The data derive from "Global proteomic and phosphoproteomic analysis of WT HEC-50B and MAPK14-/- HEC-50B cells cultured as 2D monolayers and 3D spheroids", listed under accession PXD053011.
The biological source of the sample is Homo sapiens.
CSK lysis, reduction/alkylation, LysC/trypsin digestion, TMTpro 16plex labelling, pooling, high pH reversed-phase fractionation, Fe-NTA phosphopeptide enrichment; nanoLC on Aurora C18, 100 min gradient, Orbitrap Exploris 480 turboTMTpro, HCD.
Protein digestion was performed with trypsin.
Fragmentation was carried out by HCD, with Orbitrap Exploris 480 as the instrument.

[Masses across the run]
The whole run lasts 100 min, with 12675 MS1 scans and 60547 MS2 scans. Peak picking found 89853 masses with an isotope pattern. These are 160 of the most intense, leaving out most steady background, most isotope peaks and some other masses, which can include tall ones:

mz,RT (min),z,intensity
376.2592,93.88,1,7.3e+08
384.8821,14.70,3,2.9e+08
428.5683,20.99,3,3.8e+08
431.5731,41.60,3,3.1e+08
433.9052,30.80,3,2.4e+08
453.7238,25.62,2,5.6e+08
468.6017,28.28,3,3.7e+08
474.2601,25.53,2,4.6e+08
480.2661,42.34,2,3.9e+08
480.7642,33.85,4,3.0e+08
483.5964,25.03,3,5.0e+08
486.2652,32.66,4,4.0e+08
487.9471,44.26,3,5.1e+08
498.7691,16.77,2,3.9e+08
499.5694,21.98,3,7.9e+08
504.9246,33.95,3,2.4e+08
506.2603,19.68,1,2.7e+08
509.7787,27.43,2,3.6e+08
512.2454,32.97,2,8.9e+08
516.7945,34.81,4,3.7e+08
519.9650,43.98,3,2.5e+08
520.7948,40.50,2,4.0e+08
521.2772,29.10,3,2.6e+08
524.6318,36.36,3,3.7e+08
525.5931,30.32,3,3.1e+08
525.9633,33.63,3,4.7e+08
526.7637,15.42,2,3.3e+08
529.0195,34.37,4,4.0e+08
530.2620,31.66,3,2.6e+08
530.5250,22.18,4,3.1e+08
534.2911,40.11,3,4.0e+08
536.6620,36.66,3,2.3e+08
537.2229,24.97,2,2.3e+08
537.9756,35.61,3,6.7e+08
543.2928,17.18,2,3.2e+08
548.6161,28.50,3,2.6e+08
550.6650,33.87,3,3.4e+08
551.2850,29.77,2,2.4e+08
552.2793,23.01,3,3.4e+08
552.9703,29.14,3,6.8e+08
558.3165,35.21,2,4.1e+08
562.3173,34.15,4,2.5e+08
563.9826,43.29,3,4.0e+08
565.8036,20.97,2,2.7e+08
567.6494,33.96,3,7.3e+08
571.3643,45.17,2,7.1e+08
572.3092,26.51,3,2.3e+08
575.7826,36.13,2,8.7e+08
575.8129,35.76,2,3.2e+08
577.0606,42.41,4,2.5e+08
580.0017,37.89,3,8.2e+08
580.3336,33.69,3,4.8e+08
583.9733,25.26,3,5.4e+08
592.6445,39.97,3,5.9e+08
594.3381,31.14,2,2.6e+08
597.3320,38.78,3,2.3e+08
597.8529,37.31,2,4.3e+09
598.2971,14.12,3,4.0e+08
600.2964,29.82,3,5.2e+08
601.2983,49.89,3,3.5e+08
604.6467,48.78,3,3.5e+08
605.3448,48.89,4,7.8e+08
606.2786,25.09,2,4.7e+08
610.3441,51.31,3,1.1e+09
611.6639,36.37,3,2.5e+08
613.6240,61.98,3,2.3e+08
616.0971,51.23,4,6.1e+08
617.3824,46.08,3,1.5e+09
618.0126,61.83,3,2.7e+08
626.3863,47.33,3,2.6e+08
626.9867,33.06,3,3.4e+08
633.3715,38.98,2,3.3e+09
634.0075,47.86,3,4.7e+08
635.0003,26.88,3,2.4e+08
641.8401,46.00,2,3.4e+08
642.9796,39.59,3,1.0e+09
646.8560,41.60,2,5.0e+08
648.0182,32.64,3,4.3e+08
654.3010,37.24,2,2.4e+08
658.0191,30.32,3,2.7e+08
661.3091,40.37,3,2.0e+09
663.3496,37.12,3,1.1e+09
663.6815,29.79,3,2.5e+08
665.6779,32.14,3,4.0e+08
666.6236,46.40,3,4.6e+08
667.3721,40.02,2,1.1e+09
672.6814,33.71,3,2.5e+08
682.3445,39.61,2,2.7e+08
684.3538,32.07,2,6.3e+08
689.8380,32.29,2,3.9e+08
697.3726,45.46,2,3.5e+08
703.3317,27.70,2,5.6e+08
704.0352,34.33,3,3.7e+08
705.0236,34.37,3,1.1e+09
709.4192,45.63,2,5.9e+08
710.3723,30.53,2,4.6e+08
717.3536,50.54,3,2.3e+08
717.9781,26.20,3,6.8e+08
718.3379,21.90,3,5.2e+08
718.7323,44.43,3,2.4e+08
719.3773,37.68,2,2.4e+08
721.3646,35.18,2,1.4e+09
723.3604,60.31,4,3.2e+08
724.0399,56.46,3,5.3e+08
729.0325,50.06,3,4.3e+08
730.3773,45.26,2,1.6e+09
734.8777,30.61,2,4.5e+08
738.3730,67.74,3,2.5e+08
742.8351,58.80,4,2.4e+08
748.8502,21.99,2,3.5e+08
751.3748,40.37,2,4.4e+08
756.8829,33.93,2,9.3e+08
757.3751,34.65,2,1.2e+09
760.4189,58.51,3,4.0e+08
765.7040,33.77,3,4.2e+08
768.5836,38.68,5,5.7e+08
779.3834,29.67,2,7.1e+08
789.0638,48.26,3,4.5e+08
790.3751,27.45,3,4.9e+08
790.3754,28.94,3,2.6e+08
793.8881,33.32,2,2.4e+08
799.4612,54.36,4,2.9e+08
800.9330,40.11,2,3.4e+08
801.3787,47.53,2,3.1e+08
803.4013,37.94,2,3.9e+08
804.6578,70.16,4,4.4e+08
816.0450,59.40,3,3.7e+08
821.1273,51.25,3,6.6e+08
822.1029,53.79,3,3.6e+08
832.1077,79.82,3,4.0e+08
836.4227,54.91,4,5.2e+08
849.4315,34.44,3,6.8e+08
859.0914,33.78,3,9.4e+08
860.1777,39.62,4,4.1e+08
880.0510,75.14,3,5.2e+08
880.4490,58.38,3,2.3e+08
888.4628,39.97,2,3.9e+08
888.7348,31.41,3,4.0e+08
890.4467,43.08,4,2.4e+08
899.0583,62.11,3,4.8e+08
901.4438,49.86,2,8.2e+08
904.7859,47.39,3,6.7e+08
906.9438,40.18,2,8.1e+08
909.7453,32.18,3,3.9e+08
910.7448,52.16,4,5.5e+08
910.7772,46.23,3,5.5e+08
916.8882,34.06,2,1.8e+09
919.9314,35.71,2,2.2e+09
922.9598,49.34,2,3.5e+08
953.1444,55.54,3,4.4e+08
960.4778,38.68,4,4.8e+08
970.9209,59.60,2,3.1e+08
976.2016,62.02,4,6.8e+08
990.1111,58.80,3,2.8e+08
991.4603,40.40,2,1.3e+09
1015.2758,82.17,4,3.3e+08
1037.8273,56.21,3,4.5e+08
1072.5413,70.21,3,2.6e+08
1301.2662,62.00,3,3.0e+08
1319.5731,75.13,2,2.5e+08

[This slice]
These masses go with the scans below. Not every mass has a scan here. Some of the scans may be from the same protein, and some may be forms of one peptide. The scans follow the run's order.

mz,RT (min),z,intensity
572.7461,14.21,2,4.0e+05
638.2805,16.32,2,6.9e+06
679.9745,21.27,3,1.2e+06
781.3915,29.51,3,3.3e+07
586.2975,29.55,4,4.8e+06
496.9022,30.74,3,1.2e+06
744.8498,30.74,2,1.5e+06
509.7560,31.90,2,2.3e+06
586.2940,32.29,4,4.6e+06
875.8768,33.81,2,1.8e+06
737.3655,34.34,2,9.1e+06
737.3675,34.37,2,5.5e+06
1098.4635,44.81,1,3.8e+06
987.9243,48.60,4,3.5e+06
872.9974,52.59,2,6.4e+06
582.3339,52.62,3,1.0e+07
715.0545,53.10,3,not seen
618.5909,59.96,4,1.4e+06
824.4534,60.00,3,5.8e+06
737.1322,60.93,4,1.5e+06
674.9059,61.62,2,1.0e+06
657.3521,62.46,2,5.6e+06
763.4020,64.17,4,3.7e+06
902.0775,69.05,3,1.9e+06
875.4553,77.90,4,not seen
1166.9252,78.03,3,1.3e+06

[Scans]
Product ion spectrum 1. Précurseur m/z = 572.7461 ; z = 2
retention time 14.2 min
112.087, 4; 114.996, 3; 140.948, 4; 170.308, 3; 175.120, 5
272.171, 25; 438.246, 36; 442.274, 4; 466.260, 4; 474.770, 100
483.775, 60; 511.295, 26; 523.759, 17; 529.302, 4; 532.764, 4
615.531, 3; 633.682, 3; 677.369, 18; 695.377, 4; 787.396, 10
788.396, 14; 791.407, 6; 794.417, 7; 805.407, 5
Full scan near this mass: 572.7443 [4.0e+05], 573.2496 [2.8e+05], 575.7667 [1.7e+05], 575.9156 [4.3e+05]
Potential peptides:
* (+42.01)-M(+15.99)S(+79.97)AFAGLGPR [about even]
Assignments: 175.120 -> y1 | 272.171 -> y2 | 442.274 -> y4 | 523.759 -> p-H3PO4++ | 112.087 -> Imm-R-NH3

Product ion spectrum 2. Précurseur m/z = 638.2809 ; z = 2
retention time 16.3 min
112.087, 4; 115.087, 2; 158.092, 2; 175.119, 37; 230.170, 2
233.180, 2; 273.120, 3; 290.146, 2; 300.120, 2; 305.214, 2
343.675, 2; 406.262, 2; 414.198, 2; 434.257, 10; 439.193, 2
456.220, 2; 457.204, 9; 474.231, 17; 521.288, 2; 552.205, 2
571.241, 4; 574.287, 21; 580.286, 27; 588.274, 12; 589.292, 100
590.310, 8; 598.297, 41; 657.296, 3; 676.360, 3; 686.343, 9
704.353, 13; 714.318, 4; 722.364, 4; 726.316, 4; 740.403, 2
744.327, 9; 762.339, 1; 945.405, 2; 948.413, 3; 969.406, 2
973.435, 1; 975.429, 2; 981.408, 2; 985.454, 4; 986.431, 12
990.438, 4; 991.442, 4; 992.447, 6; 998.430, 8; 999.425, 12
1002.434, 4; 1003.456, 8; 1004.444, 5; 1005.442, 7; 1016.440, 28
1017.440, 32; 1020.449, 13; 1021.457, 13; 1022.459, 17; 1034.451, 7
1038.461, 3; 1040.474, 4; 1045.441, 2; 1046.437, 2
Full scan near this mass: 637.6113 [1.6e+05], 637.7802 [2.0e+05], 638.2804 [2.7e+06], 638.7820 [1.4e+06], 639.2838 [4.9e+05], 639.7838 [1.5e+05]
Potential peptides:
* (+304.21)-ESS(+79.97)NPSDR [almost certain]
Assignments: 175.119 -> y1 | 290.146 -> y2 | 474.231 -> y4 | 588.274 -> y5 | 434.257 -> b1 | 521.288 -> b2 | 158.092 -> y1-NH3 | 273.120 -> y2-NH3 | 456.220 -> y4-H2O | 457.204 -> y4-NH3 | 571.241 -> y5-NH3 | 657.296 -> y6-H3PO4 | 744.327 -> y7-H3PO4 | 590.310 -> b3-H3PO4 | 704.353 -> b4-H3PO4 | 406.262 -> a1 | 589.292 -> p-H3PO4++ | 300.120 -> PSD internal | 112.087 -> Imm-R-NH3 | 305.214 -> intact tag

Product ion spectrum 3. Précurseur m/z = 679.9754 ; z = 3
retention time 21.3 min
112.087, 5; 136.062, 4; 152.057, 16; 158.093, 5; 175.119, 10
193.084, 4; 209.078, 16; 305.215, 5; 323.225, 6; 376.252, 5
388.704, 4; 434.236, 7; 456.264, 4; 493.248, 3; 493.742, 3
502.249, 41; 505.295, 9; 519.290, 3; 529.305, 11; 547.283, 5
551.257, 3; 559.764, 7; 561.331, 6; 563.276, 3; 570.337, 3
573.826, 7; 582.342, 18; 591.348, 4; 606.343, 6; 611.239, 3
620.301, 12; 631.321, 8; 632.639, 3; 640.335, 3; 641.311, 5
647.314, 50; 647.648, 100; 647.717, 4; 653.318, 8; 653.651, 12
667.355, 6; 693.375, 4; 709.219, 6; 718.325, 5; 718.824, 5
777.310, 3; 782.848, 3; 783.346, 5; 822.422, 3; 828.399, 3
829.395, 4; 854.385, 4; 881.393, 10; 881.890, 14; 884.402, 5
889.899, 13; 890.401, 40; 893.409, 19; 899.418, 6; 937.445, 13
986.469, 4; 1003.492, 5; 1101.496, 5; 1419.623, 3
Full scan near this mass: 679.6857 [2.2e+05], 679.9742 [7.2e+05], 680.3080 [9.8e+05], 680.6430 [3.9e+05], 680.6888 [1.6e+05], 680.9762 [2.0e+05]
Potential peptides:
* (+304.21)-AETSEDSAS(+79.97)RGETTGR [about even]
* (+304.21)-AETSEDS(+79.97)ASRGETTGR [about even]
Too few site-determining ions to place the modification firmly.
Assignments, assuming the first: 175.119 -> y1 | 434.236 -> y4 | 563.276 -> y5 | 620.301 -> y6 | 388.704 -> y7++ | 376.252 -> b1 | 505.295 -> b2 | 606.343 -> b3 | 693.375 -> b4 | 822.422 -> b5 | 937.445 -> b6 | 158.093 -> y1-NH3 | 1003.492 -> y10-H3PO4 | 502.249 -> y10-H3PO4++ | 559.764 -> y11-H3PO4++ | 718.325 -> y14-H3PO4++ | 782.848 -> y15-H3PO4++ | 647.314 -> p-H3PO4+++ | 112.087 -> Imm-R-NH3 | 305.215 -> intact tag | 647.648 -> p-H3PO4+++ isotope | 718.824 -> y14-H3PO4++ isotope | 783.346 -> y15-H3PO4++ isotope

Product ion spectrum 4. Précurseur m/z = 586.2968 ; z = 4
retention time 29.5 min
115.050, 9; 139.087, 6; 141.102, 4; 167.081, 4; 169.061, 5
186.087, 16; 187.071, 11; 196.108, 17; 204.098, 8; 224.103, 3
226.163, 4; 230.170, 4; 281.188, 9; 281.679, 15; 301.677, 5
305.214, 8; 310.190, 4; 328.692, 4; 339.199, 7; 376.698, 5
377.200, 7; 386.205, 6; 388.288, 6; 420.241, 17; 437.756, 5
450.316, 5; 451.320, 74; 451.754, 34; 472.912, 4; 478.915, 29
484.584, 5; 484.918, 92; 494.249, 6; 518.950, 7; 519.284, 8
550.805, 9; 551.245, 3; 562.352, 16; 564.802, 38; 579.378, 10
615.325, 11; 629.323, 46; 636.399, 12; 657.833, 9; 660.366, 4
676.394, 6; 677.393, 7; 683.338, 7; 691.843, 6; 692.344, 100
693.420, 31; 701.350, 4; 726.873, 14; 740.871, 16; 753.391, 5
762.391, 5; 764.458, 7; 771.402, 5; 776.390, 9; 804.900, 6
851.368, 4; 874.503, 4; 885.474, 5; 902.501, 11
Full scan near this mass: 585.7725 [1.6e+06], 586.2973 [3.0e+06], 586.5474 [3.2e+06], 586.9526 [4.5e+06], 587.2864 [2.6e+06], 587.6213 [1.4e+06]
Potential peptides:
* (+304.21)-RSEPQPEEGS(+79.97)PAGGQK(+304.21) [almost certain]
Assignments: 451.320 -> y1 | 226.163 -> y1++ | 579.378 -> y2 | 636.399 -> y3 | 693.420 -> y4 | 764.458 -> y5 | 677.393 -> b3 | 339.199 -> b3++ | 902.501 -> b5 | 451.754 -> b5++ | 564.802 -> b7++ | 629.323 -> b8++ | 657.833 -> b9++ | 562.352 -> y2-NH3 | 281.679 -> y2-NH3++ | 310.190 -> y3-NH3++ | 676.394 -> y4-NH3 | 660.366 -> b3-NH3 | 885.474 -> b5-NH3 | 692.344 -> b10-H3PO4++ | 740.871 -> b11-H3PO4++ | 776.390 -> b12-H3PO4++ | 804.900 -> b13-H3PO4++ | 874.503 -> a5 | 115.050 -> GG internal | 169.061 -> EG-H2O internal | 186.087 -> GQ internal | 187.071 -> EG internal | 305.214 -> intact tag

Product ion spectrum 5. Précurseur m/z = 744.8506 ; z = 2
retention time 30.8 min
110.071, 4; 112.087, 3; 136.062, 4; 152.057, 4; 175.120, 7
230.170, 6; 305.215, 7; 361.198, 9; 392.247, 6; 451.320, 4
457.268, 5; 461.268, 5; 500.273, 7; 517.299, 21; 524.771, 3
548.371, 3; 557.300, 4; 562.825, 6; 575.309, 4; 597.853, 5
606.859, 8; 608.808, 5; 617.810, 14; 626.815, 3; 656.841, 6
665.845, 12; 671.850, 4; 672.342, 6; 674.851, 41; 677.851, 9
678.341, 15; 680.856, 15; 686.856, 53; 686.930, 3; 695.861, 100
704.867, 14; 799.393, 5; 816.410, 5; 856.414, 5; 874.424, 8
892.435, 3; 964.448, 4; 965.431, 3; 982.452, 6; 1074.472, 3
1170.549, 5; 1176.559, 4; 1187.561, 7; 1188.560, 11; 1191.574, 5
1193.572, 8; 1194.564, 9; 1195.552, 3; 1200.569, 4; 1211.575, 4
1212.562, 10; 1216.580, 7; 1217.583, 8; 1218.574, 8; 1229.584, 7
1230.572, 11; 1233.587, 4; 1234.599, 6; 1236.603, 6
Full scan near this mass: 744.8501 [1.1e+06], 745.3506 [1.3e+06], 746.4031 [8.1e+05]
Potential peptides:
* (+304.21)-SS(+79.97)NPSDRWR [highly likely]
Assignments: 175.120 -> y1 | 361.198 -> y2 | 517.299 -> y3 | 816.410 -> y6 | 392.247 -> b1 | 500.273 -> y3-NH3 | 461.268 -> b2-H3PO4 | 575.309 -> b3-H3PO4 | 874.424 -> b6-H3PO4 | 608.808 -> b8-H3PO4++ | 695.861 -> p-H3PO4++ | 112.087 -> Imm-R-NH3 | 305.215 -> intact tag

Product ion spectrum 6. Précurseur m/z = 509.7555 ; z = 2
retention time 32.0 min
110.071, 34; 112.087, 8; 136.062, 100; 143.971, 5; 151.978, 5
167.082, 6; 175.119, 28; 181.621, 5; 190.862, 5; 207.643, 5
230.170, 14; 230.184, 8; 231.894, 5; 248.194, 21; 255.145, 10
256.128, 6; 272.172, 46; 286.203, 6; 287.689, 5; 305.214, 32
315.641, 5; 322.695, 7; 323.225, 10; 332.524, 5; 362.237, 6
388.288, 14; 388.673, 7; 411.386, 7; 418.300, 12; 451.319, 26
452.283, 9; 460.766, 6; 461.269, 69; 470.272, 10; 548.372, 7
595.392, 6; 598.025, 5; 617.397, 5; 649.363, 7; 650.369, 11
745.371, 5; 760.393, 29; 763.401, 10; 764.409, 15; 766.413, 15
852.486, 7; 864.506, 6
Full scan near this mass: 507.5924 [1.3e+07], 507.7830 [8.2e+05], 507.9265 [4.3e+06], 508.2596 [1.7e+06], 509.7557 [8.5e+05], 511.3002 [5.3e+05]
Potential peptides: unknown

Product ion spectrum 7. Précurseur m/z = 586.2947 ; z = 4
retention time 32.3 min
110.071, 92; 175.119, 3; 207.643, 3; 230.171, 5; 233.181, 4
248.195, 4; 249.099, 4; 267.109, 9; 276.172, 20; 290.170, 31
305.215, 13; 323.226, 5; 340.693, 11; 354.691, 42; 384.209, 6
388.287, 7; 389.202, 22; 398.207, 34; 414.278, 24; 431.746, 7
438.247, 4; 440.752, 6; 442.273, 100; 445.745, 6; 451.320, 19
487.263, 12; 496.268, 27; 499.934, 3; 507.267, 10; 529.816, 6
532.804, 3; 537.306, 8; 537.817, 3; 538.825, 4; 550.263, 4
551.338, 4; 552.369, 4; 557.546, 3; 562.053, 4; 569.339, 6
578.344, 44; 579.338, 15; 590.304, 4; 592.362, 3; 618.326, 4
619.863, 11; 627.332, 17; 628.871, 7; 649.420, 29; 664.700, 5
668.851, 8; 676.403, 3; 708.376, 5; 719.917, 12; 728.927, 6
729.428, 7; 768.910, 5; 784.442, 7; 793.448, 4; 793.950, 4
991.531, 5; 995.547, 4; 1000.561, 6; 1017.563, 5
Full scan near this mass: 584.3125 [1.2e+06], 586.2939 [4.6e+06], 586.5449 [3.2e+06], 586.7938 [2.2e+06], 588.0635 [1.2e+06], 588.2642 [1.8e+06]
Potential peptides:
* (+304.21)-HHESIT(+79.97)PPSRS(+79.97)PTK(+304.21) [about even]
* (+304.21)-HHES(+79.97)ITPPSRS(+79.97)PTK(+304.21) [less likely]
* (+304.21)-HHESIT(+79.97)PPS(+79.97)RSPTK(+304.21) [less likely]
* (+304.21)-HHES(+79.97)ITPPS(+79.97)RSPTK(+304.21) [less likely]
Too few site-determining ions to place the modification firmly.
Assignments, assuming the first: 451.320 -> y1 | 552.369 -> y2 | 649.420 -> y3 | 627.332 -> y8++ | 442.273 -> b1 | 579.338 -> b2 | 290.170 -> b2++ | 708.376 -> b3 | 354.691 -> b3++ | 398.207 -> b4++ | 529.816 -> y7-H3PO4++ | 578.344 -> y8-H3PO4++ | 618.326 -> y8-H2O++ | 668.851 -> y9-H3PO4++ | 768.910 -> y11-H3PO4++ | 389.202 -> b4-H2O++ | 445.745 -> b5-H2O++ | 991.531 -> b6-H3PO4 | 496.268 -> b6-H3PO4++ | 414.278 -> a1 | 551.338 -> a2 | 249.099 -> HE-H2O internal | 267.109 -> HE internal | 438.247 -> PPSR internal | 110.071 -> Imm-H | 305.215 -> intact tag

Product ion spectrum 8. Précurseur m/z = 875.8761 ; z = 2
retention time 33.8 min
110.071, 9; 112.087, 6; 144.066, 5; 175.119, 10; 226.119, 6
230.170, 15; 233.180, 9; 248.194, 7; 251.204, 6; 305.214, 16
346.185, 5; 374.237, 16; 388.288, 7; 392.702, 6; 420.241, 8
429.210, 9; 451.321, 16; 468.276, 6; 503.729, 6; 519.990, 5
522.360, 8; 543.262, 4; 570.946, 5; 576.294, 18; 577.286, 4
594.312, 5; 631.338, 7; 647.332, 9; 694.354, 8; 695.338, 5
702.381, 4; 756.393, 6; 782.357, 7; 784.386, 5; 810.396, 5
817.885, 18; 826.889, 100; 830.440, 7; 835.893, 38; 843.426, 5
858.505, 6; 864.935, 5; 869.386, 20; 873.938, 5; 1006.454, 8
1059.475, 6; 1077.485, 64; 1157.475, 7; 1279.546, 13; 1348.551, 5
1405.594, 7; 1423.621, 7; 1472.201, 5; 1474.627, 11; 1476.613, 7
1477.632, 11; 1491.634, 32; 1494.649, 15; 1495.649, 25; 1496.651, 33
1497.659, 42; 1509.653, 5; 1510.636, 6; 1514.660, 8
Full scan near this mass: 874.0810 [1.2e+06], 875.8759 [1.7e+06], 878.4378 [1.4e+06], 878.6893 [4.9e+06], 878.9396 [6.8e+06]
Potential peptides:
* (+304.21)-S(+79.97)SDAHSSWYNGR [almost certain]
Assignments: 175.119 -> y1 | 346.185 -> y3 | 695.338 -> y5 | 782.357 -> y6 | 869.386 -> y7 | 1006.454 -> y8 | 503.729 -> y8++ | 1077.485 -> y9 | 1279.546 -> y11 | 1405.594 -> b9 | 1059.475 -> y9-H2O | 576.294 -> b3-H3PO4 | 647.332 -> b4-H3PO4 | 784.386 -> b5-H3PO4 | 826.889 -> p-H3PO4++ | 110.071 -> Imm-H | 112.087 -> Imm-R-NH3 | 305.214 -> intact tag

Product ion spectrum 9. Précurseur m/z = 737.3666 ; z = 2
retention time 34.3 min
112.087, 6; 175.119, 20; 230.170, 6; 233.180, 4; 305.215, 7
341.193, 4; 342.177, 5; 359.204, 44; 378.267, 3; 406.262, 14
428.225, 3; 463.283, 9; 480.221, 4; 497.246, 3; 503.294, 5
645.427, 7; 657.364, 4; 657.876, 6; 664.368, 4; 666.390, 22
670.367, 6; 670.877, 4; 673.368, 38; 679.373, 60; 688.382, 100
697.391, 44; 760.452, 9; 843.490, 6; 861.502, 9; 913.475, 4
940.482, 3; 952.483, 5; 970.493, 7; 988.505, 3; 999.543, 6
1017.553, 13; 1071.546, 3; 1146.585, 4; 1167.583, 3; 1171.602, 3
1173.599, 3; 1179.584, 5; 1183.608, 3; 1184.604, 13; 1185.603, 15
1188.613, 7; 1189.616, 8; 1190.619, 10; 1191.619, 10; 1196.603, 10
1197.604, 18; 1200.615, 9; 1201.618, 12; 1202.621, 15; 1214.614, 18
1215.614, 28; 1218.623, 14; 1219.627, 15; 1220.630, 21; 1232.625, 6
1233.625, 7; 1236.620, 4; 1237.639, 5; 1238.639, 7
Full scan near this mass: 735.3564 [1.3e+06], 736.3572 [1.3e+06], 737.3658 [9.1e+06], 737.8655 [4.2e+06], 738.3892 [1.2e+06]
Potential peptides:
* (+304.21)-TGPLSTSS(+79.97)PSR [almost certain]
Assignments: 175.119 -> y1 | 359.204 -> y3 | 406.262 -> b1 | 463.283 -> b2 | 760.452 -> b5 | 861.502 -> b6 | 341.193 -> y3-H2O | 342.177 -> y3-NH3 | 428.225 -> y4-H3PO4 | 913.475 -> y9-H3PO4 | 970.493 -> y10-H3PO4 | 843.490 -> b6-H2O | 1017.553 -> b8-H3PO4 | 378.267 -> a1 | 688.382 -> p-H3PO4++ | 112.087 -> Imm-R-NH3 | 305.215 -> intact tag

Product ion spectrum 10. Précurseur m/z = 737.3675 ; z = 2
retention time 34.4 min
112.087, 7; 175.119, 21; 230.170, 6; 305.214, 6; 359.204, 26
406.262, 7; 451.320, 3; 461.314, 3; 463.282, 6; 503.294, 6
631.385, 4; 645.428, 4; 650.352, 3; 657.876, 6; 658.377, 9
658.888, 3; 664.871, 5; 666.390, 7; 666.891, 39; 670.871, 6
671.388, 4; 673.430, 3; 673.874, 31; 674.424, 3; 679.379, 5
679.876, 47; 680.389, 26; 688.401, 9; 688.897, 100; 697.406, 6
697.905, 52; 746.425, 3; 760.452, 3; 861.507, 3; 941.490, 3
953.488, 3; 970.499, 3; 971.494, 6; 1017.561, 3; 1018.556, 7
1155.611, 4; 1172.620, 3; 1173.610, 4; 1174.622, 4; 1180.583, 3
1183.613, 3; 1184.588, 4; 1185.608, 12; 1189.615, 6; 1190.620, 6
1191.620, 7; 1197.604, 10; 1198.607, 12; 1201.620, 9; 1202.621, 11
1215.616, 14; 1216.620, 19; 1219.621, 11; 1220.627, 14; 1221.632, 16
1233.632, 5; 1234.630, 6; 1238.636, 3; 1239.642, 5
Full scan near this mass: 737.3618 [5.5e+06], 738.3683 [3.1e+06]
The same precursor as scan 9 and at about the same time. Recurring here: scan 9's b1, b2, b5, b6, y1 and y3.
Potential peptides:
* (+304.21)-TGPLSTSS(+79.97)PSR [more likely than not]
* (+304.21)-TGPLSTS(+79.97)SPSR [less likely]
Too few site-determining ions to place the modification firmly.
Assignments, assuming the first: 175.119 -> y1 | 359.204 -> y3 | 406.262 -> b1 | 463.282 -> b2 | 760.452 -> b5 | 861.507 -> b6 | 970.499 -> y10-H3PO4 | 1017.561 -> b8-H3PO4 | 112.087 -> Imm-R-NH3 | 305.214 -> intact tag

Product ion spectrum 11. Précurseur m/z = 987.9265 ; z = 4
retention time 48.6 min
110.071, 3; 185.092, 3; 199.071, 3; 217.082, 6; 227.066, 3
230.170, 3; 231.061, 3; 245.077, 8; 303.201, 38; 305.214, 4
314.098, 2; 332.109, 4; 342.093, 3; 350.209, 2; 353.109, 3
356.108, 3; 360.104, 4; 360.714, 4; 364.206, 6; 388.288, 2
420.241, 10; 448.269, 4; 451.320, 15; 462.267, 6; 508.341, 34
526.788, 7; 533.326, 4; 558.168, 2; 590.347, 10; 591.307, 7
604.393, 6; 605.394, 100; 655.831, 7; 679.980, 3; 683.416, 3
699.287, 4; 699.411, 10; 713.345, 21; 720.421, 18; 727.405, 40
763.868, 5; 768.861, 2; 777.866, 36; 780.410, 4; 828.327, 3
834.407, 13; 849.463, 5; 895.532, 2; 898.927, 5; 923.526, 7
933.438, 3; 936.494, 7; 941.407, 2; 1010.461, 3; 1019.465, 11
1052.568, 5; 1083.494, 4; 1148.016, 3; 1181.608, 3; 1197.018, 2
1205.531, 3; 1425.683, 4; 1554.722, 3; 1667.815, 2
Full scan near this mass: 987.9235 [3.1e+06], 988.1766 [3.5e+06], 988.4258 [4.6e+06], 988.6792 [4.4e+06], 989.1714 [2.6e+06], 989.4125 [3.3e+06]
Potential peptides: unknown

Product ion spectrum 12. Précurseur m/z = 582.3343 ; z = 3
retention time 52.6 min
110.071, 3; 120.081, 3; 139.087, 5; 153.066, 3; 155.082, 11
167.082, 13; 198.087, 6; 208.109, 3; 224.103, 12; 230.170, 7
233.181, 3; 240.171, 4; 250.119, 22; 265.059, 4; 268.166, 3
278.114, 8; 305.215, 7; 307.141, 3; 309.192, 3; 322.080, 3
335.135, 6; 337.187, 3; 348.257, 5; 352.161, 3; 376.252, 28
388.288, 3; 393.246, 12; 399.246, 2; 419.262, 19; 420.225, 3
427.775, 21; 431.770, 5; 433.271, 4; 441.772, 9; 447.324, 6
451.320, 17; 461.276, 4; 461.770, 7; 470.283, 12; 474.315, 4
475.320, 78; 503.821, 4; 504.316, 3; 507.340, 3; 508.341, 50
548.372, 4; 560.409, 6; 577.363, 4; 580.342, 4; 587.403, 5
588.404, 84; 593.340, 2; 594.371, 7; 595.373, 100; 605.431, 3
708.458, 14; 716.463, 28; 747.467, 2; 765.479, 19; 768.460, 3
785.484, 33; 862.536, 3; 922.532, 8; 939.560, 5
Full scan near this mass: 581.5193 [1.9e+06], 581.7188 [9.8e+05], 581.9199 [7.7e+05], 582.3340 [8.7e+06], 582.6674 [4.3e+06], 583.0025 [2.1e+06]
Potential peptides:
* (+304.21)-AVLQS(+79.97)PGLSGK(+304.21) [almost certain]
Assignments: 451.320 -> y1 | 508.341 -> y2 | 595.373 -> y3 | 708.458 -> y4 | 765.479 -> y5 | 862.536 -> y6 | 431.770 -> y6++ | 376.252 -> b1 | 475.320 -> b2 | 588.404 -> b3 | 716.463 -> b4 | 577.363 -> y3-H2O | 747.467 -> y5-H2O | 785.484 -> b5-H3PO4 | 939.560 -> b7-H3PO4 | 348.257 -> a1 | 447.324 -> a2 | 560.409 -> a3 | 155.082 -> PG internal | 265.059 -> S(+79.97)P internal | 268.166 -> PGL internal | 322.080 -> S(+79.97)PG internal | 305.215 -> intact tag

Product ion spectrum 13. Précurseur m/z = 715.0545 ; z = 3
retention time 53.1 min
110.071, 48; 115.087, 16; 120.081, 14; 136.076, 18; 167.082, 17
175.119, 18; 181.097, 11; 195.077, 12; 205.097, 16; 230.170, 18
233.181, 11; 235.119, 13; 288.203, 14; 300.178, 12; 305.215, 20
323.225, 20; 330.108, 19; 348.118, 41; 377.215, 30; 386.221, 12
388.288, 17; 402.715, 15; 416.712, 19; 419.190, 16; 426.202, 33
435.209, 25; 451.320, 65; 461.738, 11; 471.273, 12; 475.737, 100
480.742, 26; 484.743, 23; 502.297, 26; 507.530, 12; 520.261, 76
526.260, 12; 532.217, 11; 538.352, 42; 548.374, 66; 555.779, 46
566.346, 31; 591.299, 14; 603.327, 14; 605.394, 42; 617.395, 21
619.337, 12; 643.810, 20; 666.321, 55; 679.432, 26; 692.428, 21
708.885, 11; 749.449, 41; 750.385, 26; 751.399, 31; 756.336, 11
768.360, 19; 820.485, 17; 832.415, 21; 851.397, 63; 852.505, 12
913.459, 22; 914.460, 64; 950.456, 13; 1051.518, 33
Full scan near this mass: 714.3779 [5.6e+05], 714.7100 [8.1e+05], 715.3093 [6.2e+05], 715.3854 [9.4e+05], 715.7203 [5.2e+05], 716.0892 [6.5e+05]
Potential peptides:
* (+304.21)-GAS(+79.97)PATVAAAAAAGSGPK(+304.21) [highly likely]
Assignments: 451.320 -> y1 | 548.374 -> y2 | 605.394 -> y3 | 692.428 -> y4 | 749.449 -> y5 | 820.485 -> y6 | 768.360 -> b5 | 502.297 -> b3-H3PO4 | 851.397 -> b6-H2O | 305.215 -> intact tag

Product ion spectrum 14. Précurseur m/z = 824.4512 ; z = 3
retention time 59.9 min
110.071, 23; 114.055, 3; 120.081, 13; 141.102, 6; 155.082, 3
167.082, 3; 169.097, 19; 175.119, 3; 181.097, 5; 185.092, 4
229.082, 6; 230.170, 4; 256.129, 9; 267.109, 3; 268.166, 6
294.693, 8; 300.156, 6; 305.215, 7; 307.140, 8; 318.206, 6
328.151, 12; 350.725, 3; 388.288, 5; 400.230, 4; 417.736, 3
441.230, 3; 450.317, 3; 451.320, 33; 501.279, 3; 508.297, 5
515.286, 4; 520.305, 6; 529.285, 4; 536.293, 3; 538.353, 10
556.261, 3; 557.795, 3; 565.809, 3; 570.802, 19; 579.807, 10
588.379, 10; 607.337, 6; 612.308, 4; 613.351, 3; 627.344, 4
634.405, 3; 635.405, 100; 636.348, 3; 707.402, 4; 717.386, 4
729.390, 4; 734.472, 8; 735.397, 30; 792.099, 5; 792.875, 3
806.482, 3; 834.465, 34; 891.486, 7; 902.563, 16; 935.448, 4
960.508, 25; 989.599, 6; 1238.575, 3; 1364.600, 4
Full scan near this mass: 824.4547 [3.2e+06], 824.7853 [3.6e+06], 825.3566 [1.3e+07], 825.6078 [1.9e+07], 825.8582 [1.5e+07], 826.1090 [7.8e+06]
Potential peptides:
* (+304.21)-GGTSQVGS(+79.97)PTLLSPAVPSK(+304.21) [almost certain]
Assignments: 451.320 -> y1 | 538.353 -> y2 | 635.405 -> y3 | 318.206 -> y3++ | 734.472 -> y4 | 902.563 -> y6 | 989.599 -> y7 | 520.305 -> b3 | 607.337 -> b4 | 735.397 -> b5 | 834.465 -> b6 | 891.486 -> b7 | 717.386 -> b5-H2O | 960.508 -> b8-H3PO4 | 1238.575 -> b10-H2O | 707.402 -> a5 | 141.102 -> PA-CO internal | 167.082 -> SP-H2O internal | 169.097 -> PA internal | 185.092 -> SP internal | 256.129 -> SPA internal | 268.166 -> PAV internal | 305.215 -> intact tag

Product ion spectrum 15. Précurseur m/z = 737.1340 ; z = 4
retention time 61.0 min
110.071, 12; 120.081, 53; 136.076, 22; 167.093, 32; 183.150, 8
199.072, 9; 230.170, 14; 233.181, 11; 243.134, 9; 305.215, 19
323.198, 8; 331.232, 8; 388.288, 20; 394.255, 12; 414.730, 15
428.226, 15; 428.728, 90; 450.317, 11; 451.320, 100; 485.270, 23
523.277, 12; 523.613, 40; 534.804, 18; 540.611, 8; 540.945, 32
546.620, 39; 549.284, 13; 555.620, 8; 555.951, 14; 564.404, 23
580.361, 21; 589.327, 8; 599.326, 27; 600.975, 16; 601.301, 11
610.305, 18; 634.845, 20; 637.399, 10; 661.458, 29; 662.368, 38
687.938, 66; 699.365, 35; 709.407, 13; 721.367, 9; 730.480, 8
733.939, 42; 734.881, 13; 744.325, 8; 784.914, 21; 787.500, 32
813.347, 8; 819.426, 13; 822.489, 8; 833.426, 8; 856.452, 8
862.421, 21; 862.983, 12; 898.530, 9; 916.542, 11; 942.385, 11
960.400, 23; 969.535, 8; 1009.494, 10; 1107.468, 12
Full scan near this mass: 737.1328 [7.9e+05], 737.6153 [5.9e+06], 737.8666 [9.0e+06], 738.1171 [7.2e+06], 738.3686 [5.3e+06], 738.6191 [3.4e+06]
Potential peptides:
* (+304.21)-SS(+79.97)QGSEFLEEPDK(+304.21)LEEK(+304.21) via the M+1 peak [more likely than not]
* (+304.21)-S(+79.97)SQGSEFLEEPDK(+304.21)LEEK(+304.21) via the M+1 peak [less likely]
Too few site-determining ions to place the modification firmly.
Assignments, assuming the first: 451.320 -> y1 | 580.361 -> y2 | 709.407 -> y3 | 822.489 -> y4 | 733.939 -> y7++ | 862.983 -> y9++ | 662.368 -> y11+++ | 744.325 -> b4 | 960.400 -> b6 | 1107.468 -> b7 | 589.327 -> b3-H3PO4 | 813.347 -> b5-H2O | 862.421 -> b6-H3PO4 | 942.385 -> b6-H2O | 1009.494 -> b7-H3PO4 | 120.081 -> Imm-F | 305.215 -> intact tag

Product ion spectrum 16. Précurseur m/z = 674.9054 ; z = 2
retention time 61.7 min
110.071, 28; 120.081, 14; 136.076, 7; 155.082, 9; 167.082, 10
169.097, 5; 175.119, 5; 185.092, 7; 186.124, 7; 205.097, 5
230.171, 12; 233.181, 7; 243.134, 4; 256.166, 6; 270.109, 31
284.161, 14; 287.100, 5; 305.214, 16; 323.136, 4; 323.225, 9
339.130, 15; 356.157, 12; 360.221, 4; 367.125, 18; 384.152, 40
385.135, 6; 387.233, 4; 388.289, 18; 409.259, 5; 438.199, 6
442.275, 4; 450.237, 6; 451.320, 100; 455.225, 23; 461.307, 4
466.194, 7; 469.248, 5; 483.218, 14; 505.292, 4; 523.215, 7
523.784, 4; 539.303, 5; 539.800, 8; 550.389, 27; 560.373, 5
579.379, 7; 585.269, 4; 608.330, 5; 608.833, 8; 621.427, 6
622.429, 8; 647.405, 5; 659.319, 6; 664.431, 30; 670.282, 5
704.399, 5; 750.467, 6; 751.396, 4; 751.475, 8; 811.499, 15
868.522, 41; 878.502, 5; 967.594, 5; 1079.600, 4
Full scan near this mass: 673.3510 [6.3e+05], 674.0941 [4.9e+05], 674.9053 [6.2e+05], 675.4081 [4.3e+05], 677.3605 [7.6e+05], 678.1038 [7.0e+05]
Potential peptides:
* (+42.01)-AGITTIEAVK(+304.21) [more likely than not]
Assignments: 451.320 -> y1 | 550.389 -> y2 | 621.427 -> y3 | 750.467 -> y4 | 284.161 -> b3 | 256.166 -> a3 | 305.214 -> intact tag

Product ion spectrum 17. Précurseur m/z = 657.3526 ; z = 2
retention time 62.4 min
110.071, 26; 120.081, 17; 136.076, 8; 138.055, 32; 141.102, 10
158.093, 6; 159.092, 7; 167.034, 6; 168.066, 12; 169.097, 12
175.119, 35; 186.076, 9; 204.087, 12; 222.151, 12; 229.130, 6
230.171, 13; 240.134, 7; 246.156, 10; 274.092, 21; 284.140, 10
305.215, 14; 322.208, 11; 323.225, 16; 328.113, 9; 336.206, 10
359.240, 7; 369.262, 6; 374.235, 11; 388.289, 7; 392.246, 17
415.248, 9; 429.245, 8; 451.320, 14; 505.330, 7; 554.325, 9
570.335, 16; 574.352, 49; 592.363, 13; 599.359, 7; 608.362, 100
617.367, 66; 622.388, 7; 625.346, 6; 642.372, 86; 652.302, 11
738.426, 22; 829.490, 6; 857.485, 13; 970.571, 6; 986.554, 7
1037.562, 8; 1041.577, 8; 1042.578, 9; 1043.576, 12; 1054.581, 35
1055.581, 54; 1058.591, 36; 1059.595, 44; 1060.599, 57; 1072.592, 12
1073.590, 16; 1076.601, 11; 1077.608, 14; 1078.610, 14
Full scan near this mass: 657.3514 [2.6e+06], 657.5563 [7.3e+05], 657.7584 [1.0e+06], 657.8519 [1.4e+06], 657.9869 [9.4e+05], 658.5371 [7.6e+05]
Potential peptides:
* (+304.21)-SIS(+79.97)PWLAR [almost certain]
Assignments: 175.119 -> y1 | 246.156 -> y2 | 359.240 -> y3 | 642.372 -> y5 | 392.246 -> b1 | 505.330 -> b2 | 158.093 -> y1-NH3 | 229.130 -> y2-NH3 | 625.346 -> y5-NH3 | 574.352 -> b3-H3PO4 | 857.485 -> b5-H3PO4 | 970.571 -> b6-H3PO4 | 608.362 -> p-H3PO4++ | 159.092 -> Imm-W | 305.215 -> intact tag

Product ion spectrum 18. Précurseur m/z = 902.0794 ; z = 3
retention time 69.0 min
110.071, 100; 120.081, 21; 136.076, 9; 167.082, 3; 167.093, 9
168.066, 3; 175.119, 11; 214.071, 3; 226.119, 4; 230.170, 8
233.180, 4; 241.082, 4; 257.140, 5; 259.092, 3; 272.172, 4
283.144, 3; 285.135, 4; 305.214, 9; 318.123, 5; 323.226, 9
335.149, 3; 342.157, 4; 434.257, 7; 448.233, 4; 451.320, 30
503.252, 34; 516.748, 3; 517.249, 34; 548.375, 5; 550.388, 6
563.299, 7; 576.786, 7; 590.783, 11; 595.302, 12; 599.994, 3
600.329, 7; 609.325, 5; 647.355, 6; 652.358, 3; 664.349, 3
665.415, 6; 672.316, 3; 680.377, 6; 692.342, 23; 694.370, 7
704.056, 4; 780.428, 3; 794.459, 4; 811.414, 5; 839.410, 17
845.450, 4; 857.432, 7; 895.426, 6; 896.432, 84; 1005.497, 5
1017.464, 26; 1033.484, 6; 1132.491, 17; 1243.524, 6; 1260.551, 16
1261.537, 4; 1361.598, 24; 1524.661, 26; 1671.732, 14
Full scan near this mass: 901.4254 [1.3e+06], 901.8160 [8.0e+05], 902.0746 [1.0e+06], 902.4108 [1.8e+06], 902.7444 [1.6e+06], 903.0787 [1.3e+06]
Potential peptides:
* (+304.21)-EEEFGHFYTQDC(+57.02)YVFLC(+57.02)R [almost certain]
Assignments: 175.119 -> y1 | 335.149 -> y2 | 448.233 -> y3 | 595.302 -> y4 | 694.370 -> y5 | 857.432 -> y6 | 1017.464 -> y7 | 1132.491 -> y8 | 1260.551 -> y9 | 1361.598 -> y10 | 1524.661 -> y11 | 1671.732 -> y12 | 434.257 -> b1 | 563.299 -> b2 | 692.342 -> b3 | 839.410 -> b4 | 896.432 -> b5 | 1033.484 -> b6 | 517.249 -> b6++ | 590.783 -> b7++ | 672.316 -> b8++ | 318.123 -> y2-NH3 | 1243.524 -> y9-NH3 | 664.349 -> a3 | 811.414 -> a4 | 1005.497 -> a6 | 241.082 -> EE-H2O internal | 257.140 -> HF-CO internal | 259.092 -> EE internal | 285.135 -> HF internal | 342.157 -> FGH internal | 110.071 -> Imm-H | 120.081 -> Imm-F | 136.076 -> Imm-Y | 305.214 -> intact tag

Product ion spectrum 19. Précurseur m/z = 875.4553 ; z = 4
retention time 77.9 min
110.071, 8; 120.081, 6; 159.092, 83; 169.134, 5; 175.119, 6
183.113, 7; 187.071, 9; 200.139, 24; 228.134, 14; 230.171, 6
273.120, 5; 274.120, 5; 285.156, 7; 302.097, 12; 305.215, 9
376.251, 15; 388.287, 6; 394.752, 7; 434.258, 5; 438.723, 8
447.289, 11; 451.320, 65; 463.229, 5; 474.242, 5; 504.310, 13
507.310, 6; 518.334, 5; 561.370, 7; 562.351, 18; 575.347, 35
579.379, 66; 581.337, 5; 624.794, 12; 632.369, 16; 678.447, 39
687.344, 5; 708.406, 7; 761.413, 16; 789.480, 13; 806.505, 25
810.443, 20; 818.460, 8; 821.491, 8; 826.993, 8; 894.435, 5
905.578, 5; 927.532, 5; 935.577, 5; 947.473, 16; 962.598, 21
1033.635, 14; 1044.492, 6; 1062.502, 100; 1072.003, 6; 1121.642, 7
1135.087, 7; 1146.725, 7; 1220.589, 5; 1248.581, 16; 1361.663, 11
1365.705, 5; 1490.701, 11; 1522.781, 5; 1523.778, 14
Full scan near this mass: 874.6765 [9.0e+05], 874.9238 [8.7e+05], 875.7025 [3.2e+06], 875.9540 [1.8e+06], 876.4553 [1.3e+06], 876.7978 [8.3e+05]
Potential peptides:
* (+304.21)-AAGAGEDADWLEGGS(+79.97)PVSGQLLAGVQVQK(+304.21) [more likely than not]
* (+304.21)-AAGAGEDADWLEGGSPVS(+79.97)GQLLAGVQVQK(+304.21) [less likely]
Too few site-determining ions to place the modification firmly.
Assignments, assuming the first: 451.320 -> y1 | 579.379 -> y2 | 678.447 -> y3 | 806.505 -> y4 | 905.578 -> y5 | 962.598 -> y6 | 1033.635 -> y7 | 1146.725 -> y8 | 376.251 -> b1 | 447.289 -> b2 | 504.310 -> b3 | 575.347 -> b4 | 632.369 -> b5 | 761.413 -> b6 | 947.473 -> b8 | 1062.502 -> b9 | 1248.581 -> b10 | 1361.663 -> b11 | 1490.701 -> b12 | 561.370 -> y2-H2O | 562.351 -> y2-NH3 | 789.480 -> y4-NH3 | 1044.492 -> b9-H2O | 1220.589 -> a10 | 187.071 -> GE internal | 200.139 -> VQ-CO internal | 228.134 -> VQ internal | 273.120 -> SGQ internal | 285.156 -> GVQ internal | 302.097 -> GED internal | 159.092 -> Imm-W | 305.215 -> intact tag

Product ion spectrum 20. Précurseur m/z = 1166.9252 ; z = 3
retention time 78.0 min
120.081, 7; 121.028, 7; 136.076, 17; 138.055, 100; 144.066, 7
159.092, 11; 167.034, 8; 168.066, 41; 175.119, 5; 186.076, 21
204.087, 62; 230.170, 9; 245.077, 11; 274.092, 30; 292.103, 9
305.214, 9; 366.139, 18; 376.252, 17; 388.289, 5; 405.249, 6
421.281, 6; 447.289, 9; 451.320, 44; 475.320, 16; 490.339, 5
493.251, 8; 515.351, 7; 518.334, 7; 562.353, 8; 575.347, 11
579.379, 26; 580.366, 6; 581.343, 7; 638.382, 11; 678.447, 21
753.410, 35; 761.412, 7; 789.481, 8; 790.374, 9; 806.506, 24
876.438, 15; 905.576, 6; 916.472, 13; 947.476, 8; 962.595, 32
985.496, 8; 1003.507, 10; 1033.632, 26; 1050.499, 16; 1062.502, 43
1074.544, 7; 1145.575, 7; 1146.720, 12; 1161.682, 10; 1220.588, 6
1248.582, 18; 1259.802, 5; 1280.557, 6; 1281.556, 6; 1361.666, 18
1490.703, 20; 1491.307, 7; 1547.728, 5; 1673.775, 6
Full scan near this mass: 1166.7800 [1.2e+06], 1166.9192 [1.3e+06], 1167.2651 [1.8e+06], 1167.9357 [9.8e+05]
Potential peptides:
* (+304.21)-AAGAGEDADWLEGGS(+79.97)PVSGQLLAGVQVQK(+304.21) [highly likely]
* (+304.21)-AAGAGEDADWLEGGSPVS(+79.97)GQLLAGVQVQK(+304.21) [less likely]
Too few site-determining ions to place the modification firmly.
Assignments, assuming the first: 451.320 -> y1 | 579.379 -> y2 | 678.447 -> y3 | 806.506 -> y4 | 905.576 -> y5 | 962.595 -> y6 | 1033.632 -> y7 | 1146.720 -> y8 | 1259.802 -> y9 | 376.252 -> b1 | 447.289 -> b2 | 575.347 -> b4 | 761.412 -> b6 | 876.438 -> b7 | 947.476 -> b8 | 1062.502 -> b9 | 1248.582 -> b10 | 1361.666 -> b11 | 1490.703 -> b12 | 1547.728 -> b13 | 562.353 -> y2-NH3 | 789.481 -> y4-NH3 | 1673.775 -> b15-H3PO4 | 1220.588 -> a10 | 245.077 -> ED internal | 159.092 -> Imm-W | 305.214 -> intact tag

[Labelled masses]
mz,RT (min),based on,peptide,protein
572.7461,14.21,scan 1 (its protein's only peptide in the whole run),(+42.01)-M(+15.99)S(+79.97)AFAGLGPR (only a guess),"COL2A1, if the peptide is right (rests on one peptide)"
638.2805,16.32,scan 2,(+304.21)-ESS(+79.97)NPSDR,RBMX2
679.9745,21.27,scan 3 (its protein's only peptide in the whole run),(+304.21)-AETSEDSAS(+79.97)RGETTGR (site uncertain),ZKSCAN1 (rests on one peptide)
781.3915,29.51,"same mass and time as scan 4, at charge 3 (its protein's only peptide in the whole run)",(+304.21)-RSEPQPEEGS(+79.97)PAGGQK(+304.21),DNMT3A (rests on one peptide)
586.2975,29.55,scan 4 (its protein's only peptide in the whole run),(+304.21)-RSEPQPEEGS(+79.97)PAGGQK(+304.21),DNMT3A (rests on one peptide)
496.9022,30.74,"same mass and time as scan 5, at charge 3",(+304.21)-SS(+79.97)NPSDRWR,RBMX2
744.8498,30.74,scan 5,(+304.21)-SS(+79.97)NPSDRWR,RBMX2
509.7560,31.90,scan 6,not assigned,-
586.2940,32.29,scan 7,(+304.21)-HHESIT(+79.97)PPSRS(+79.97)PTK(+304.21) (site uncertain),SLX4
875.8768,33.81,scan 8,(+304.21)-S(+79.97)SDAHSSWYNGR,RBMX2
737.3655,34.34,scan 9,(+304.21)-TGPLSTSS(+79.97)PSR,SLX4
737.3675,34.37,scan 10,(+304.21)-TGPLSTSS(+79.97)PSR (site uncertain),SLX4
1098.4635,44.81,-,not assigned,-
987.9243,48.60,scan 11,not assigned,-
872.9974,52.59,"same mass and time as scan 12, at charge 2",(+304.21)-AVLQS(+79.97)PGLSGK(+304.21),FLII
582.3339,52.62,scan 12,(+304.21)-AVLQS(+79.97)PGLSGK(+304.21),FLII
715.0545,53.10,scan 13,(+304.21)-GAS(+79.97)PATVAAAAAAGSGPK(+304.21),FLII
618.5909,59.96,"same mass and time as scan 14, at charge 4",(+304.21)-GGTSQVGS(+79.97)PTLLSPAVPSK(+304.21),SLX4
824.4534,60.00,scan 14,(+304.21)-GGTSQVGS(+79.97)PTLLSPAVPSK(+304.21),SLX4
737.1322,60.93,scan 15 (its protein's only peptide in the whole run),(+304.21)-SS(+79.97)QGSEFLEEPDK(+304.21)LEEK(+304.21) via the M+1 peak (site uncertain),OBI1 (rests on one peptide)
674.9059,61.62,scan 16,(+42.01)-AGITTIEAVK(+304.21) (uncertain),"TPM3 (or a close relative), if the peptide is right"
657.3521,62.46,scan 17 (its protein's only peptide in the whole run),(+304.21)-SIS(+79.97)PWLAR,ZBTB46 (rests on one peptide)
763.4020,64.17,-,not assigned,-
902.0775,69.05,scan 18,(+304.21)-EEEFGHFYTQDC(+57.02)YVFLC(+57.02)R,FLII
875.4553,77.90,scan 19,(+304.21)-AAGAGEDADWLEGGS(+79.97)PVSGQLLAGVQVQK(+304.21) (site uncertain),SLX4
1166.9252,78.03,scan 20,(+304.21)-AAGAGEDADWLEGGS(+79.97)PVSGQLLAGVQVQK(+304.21) (site uncertain),SLX4

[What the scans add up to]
- Scans 2, 5 and 8: 3 peptides of RNA-binding motif protein, X-linked 2 (RBMX2, Q9Y388). These scans cover residues 272-283 and 312-321 of its 322 residues.
- Scans 7, 9, 10, 14, 19 and 20: 4 peptides of Structure-specific endonuclease subunit SLX4 (SLX4, Q8IY92). These scans cover residues 870-898, 1063-1081, 1446-1456 and 1671-1684 of its 1834 residues.
- Scans 12, 13 and 18: 3 peptides of Protein flightless-1 homolog (FLII, Q13045). These scans cover residues 404-421, 852-862 and 922-939 of its 1269 residues.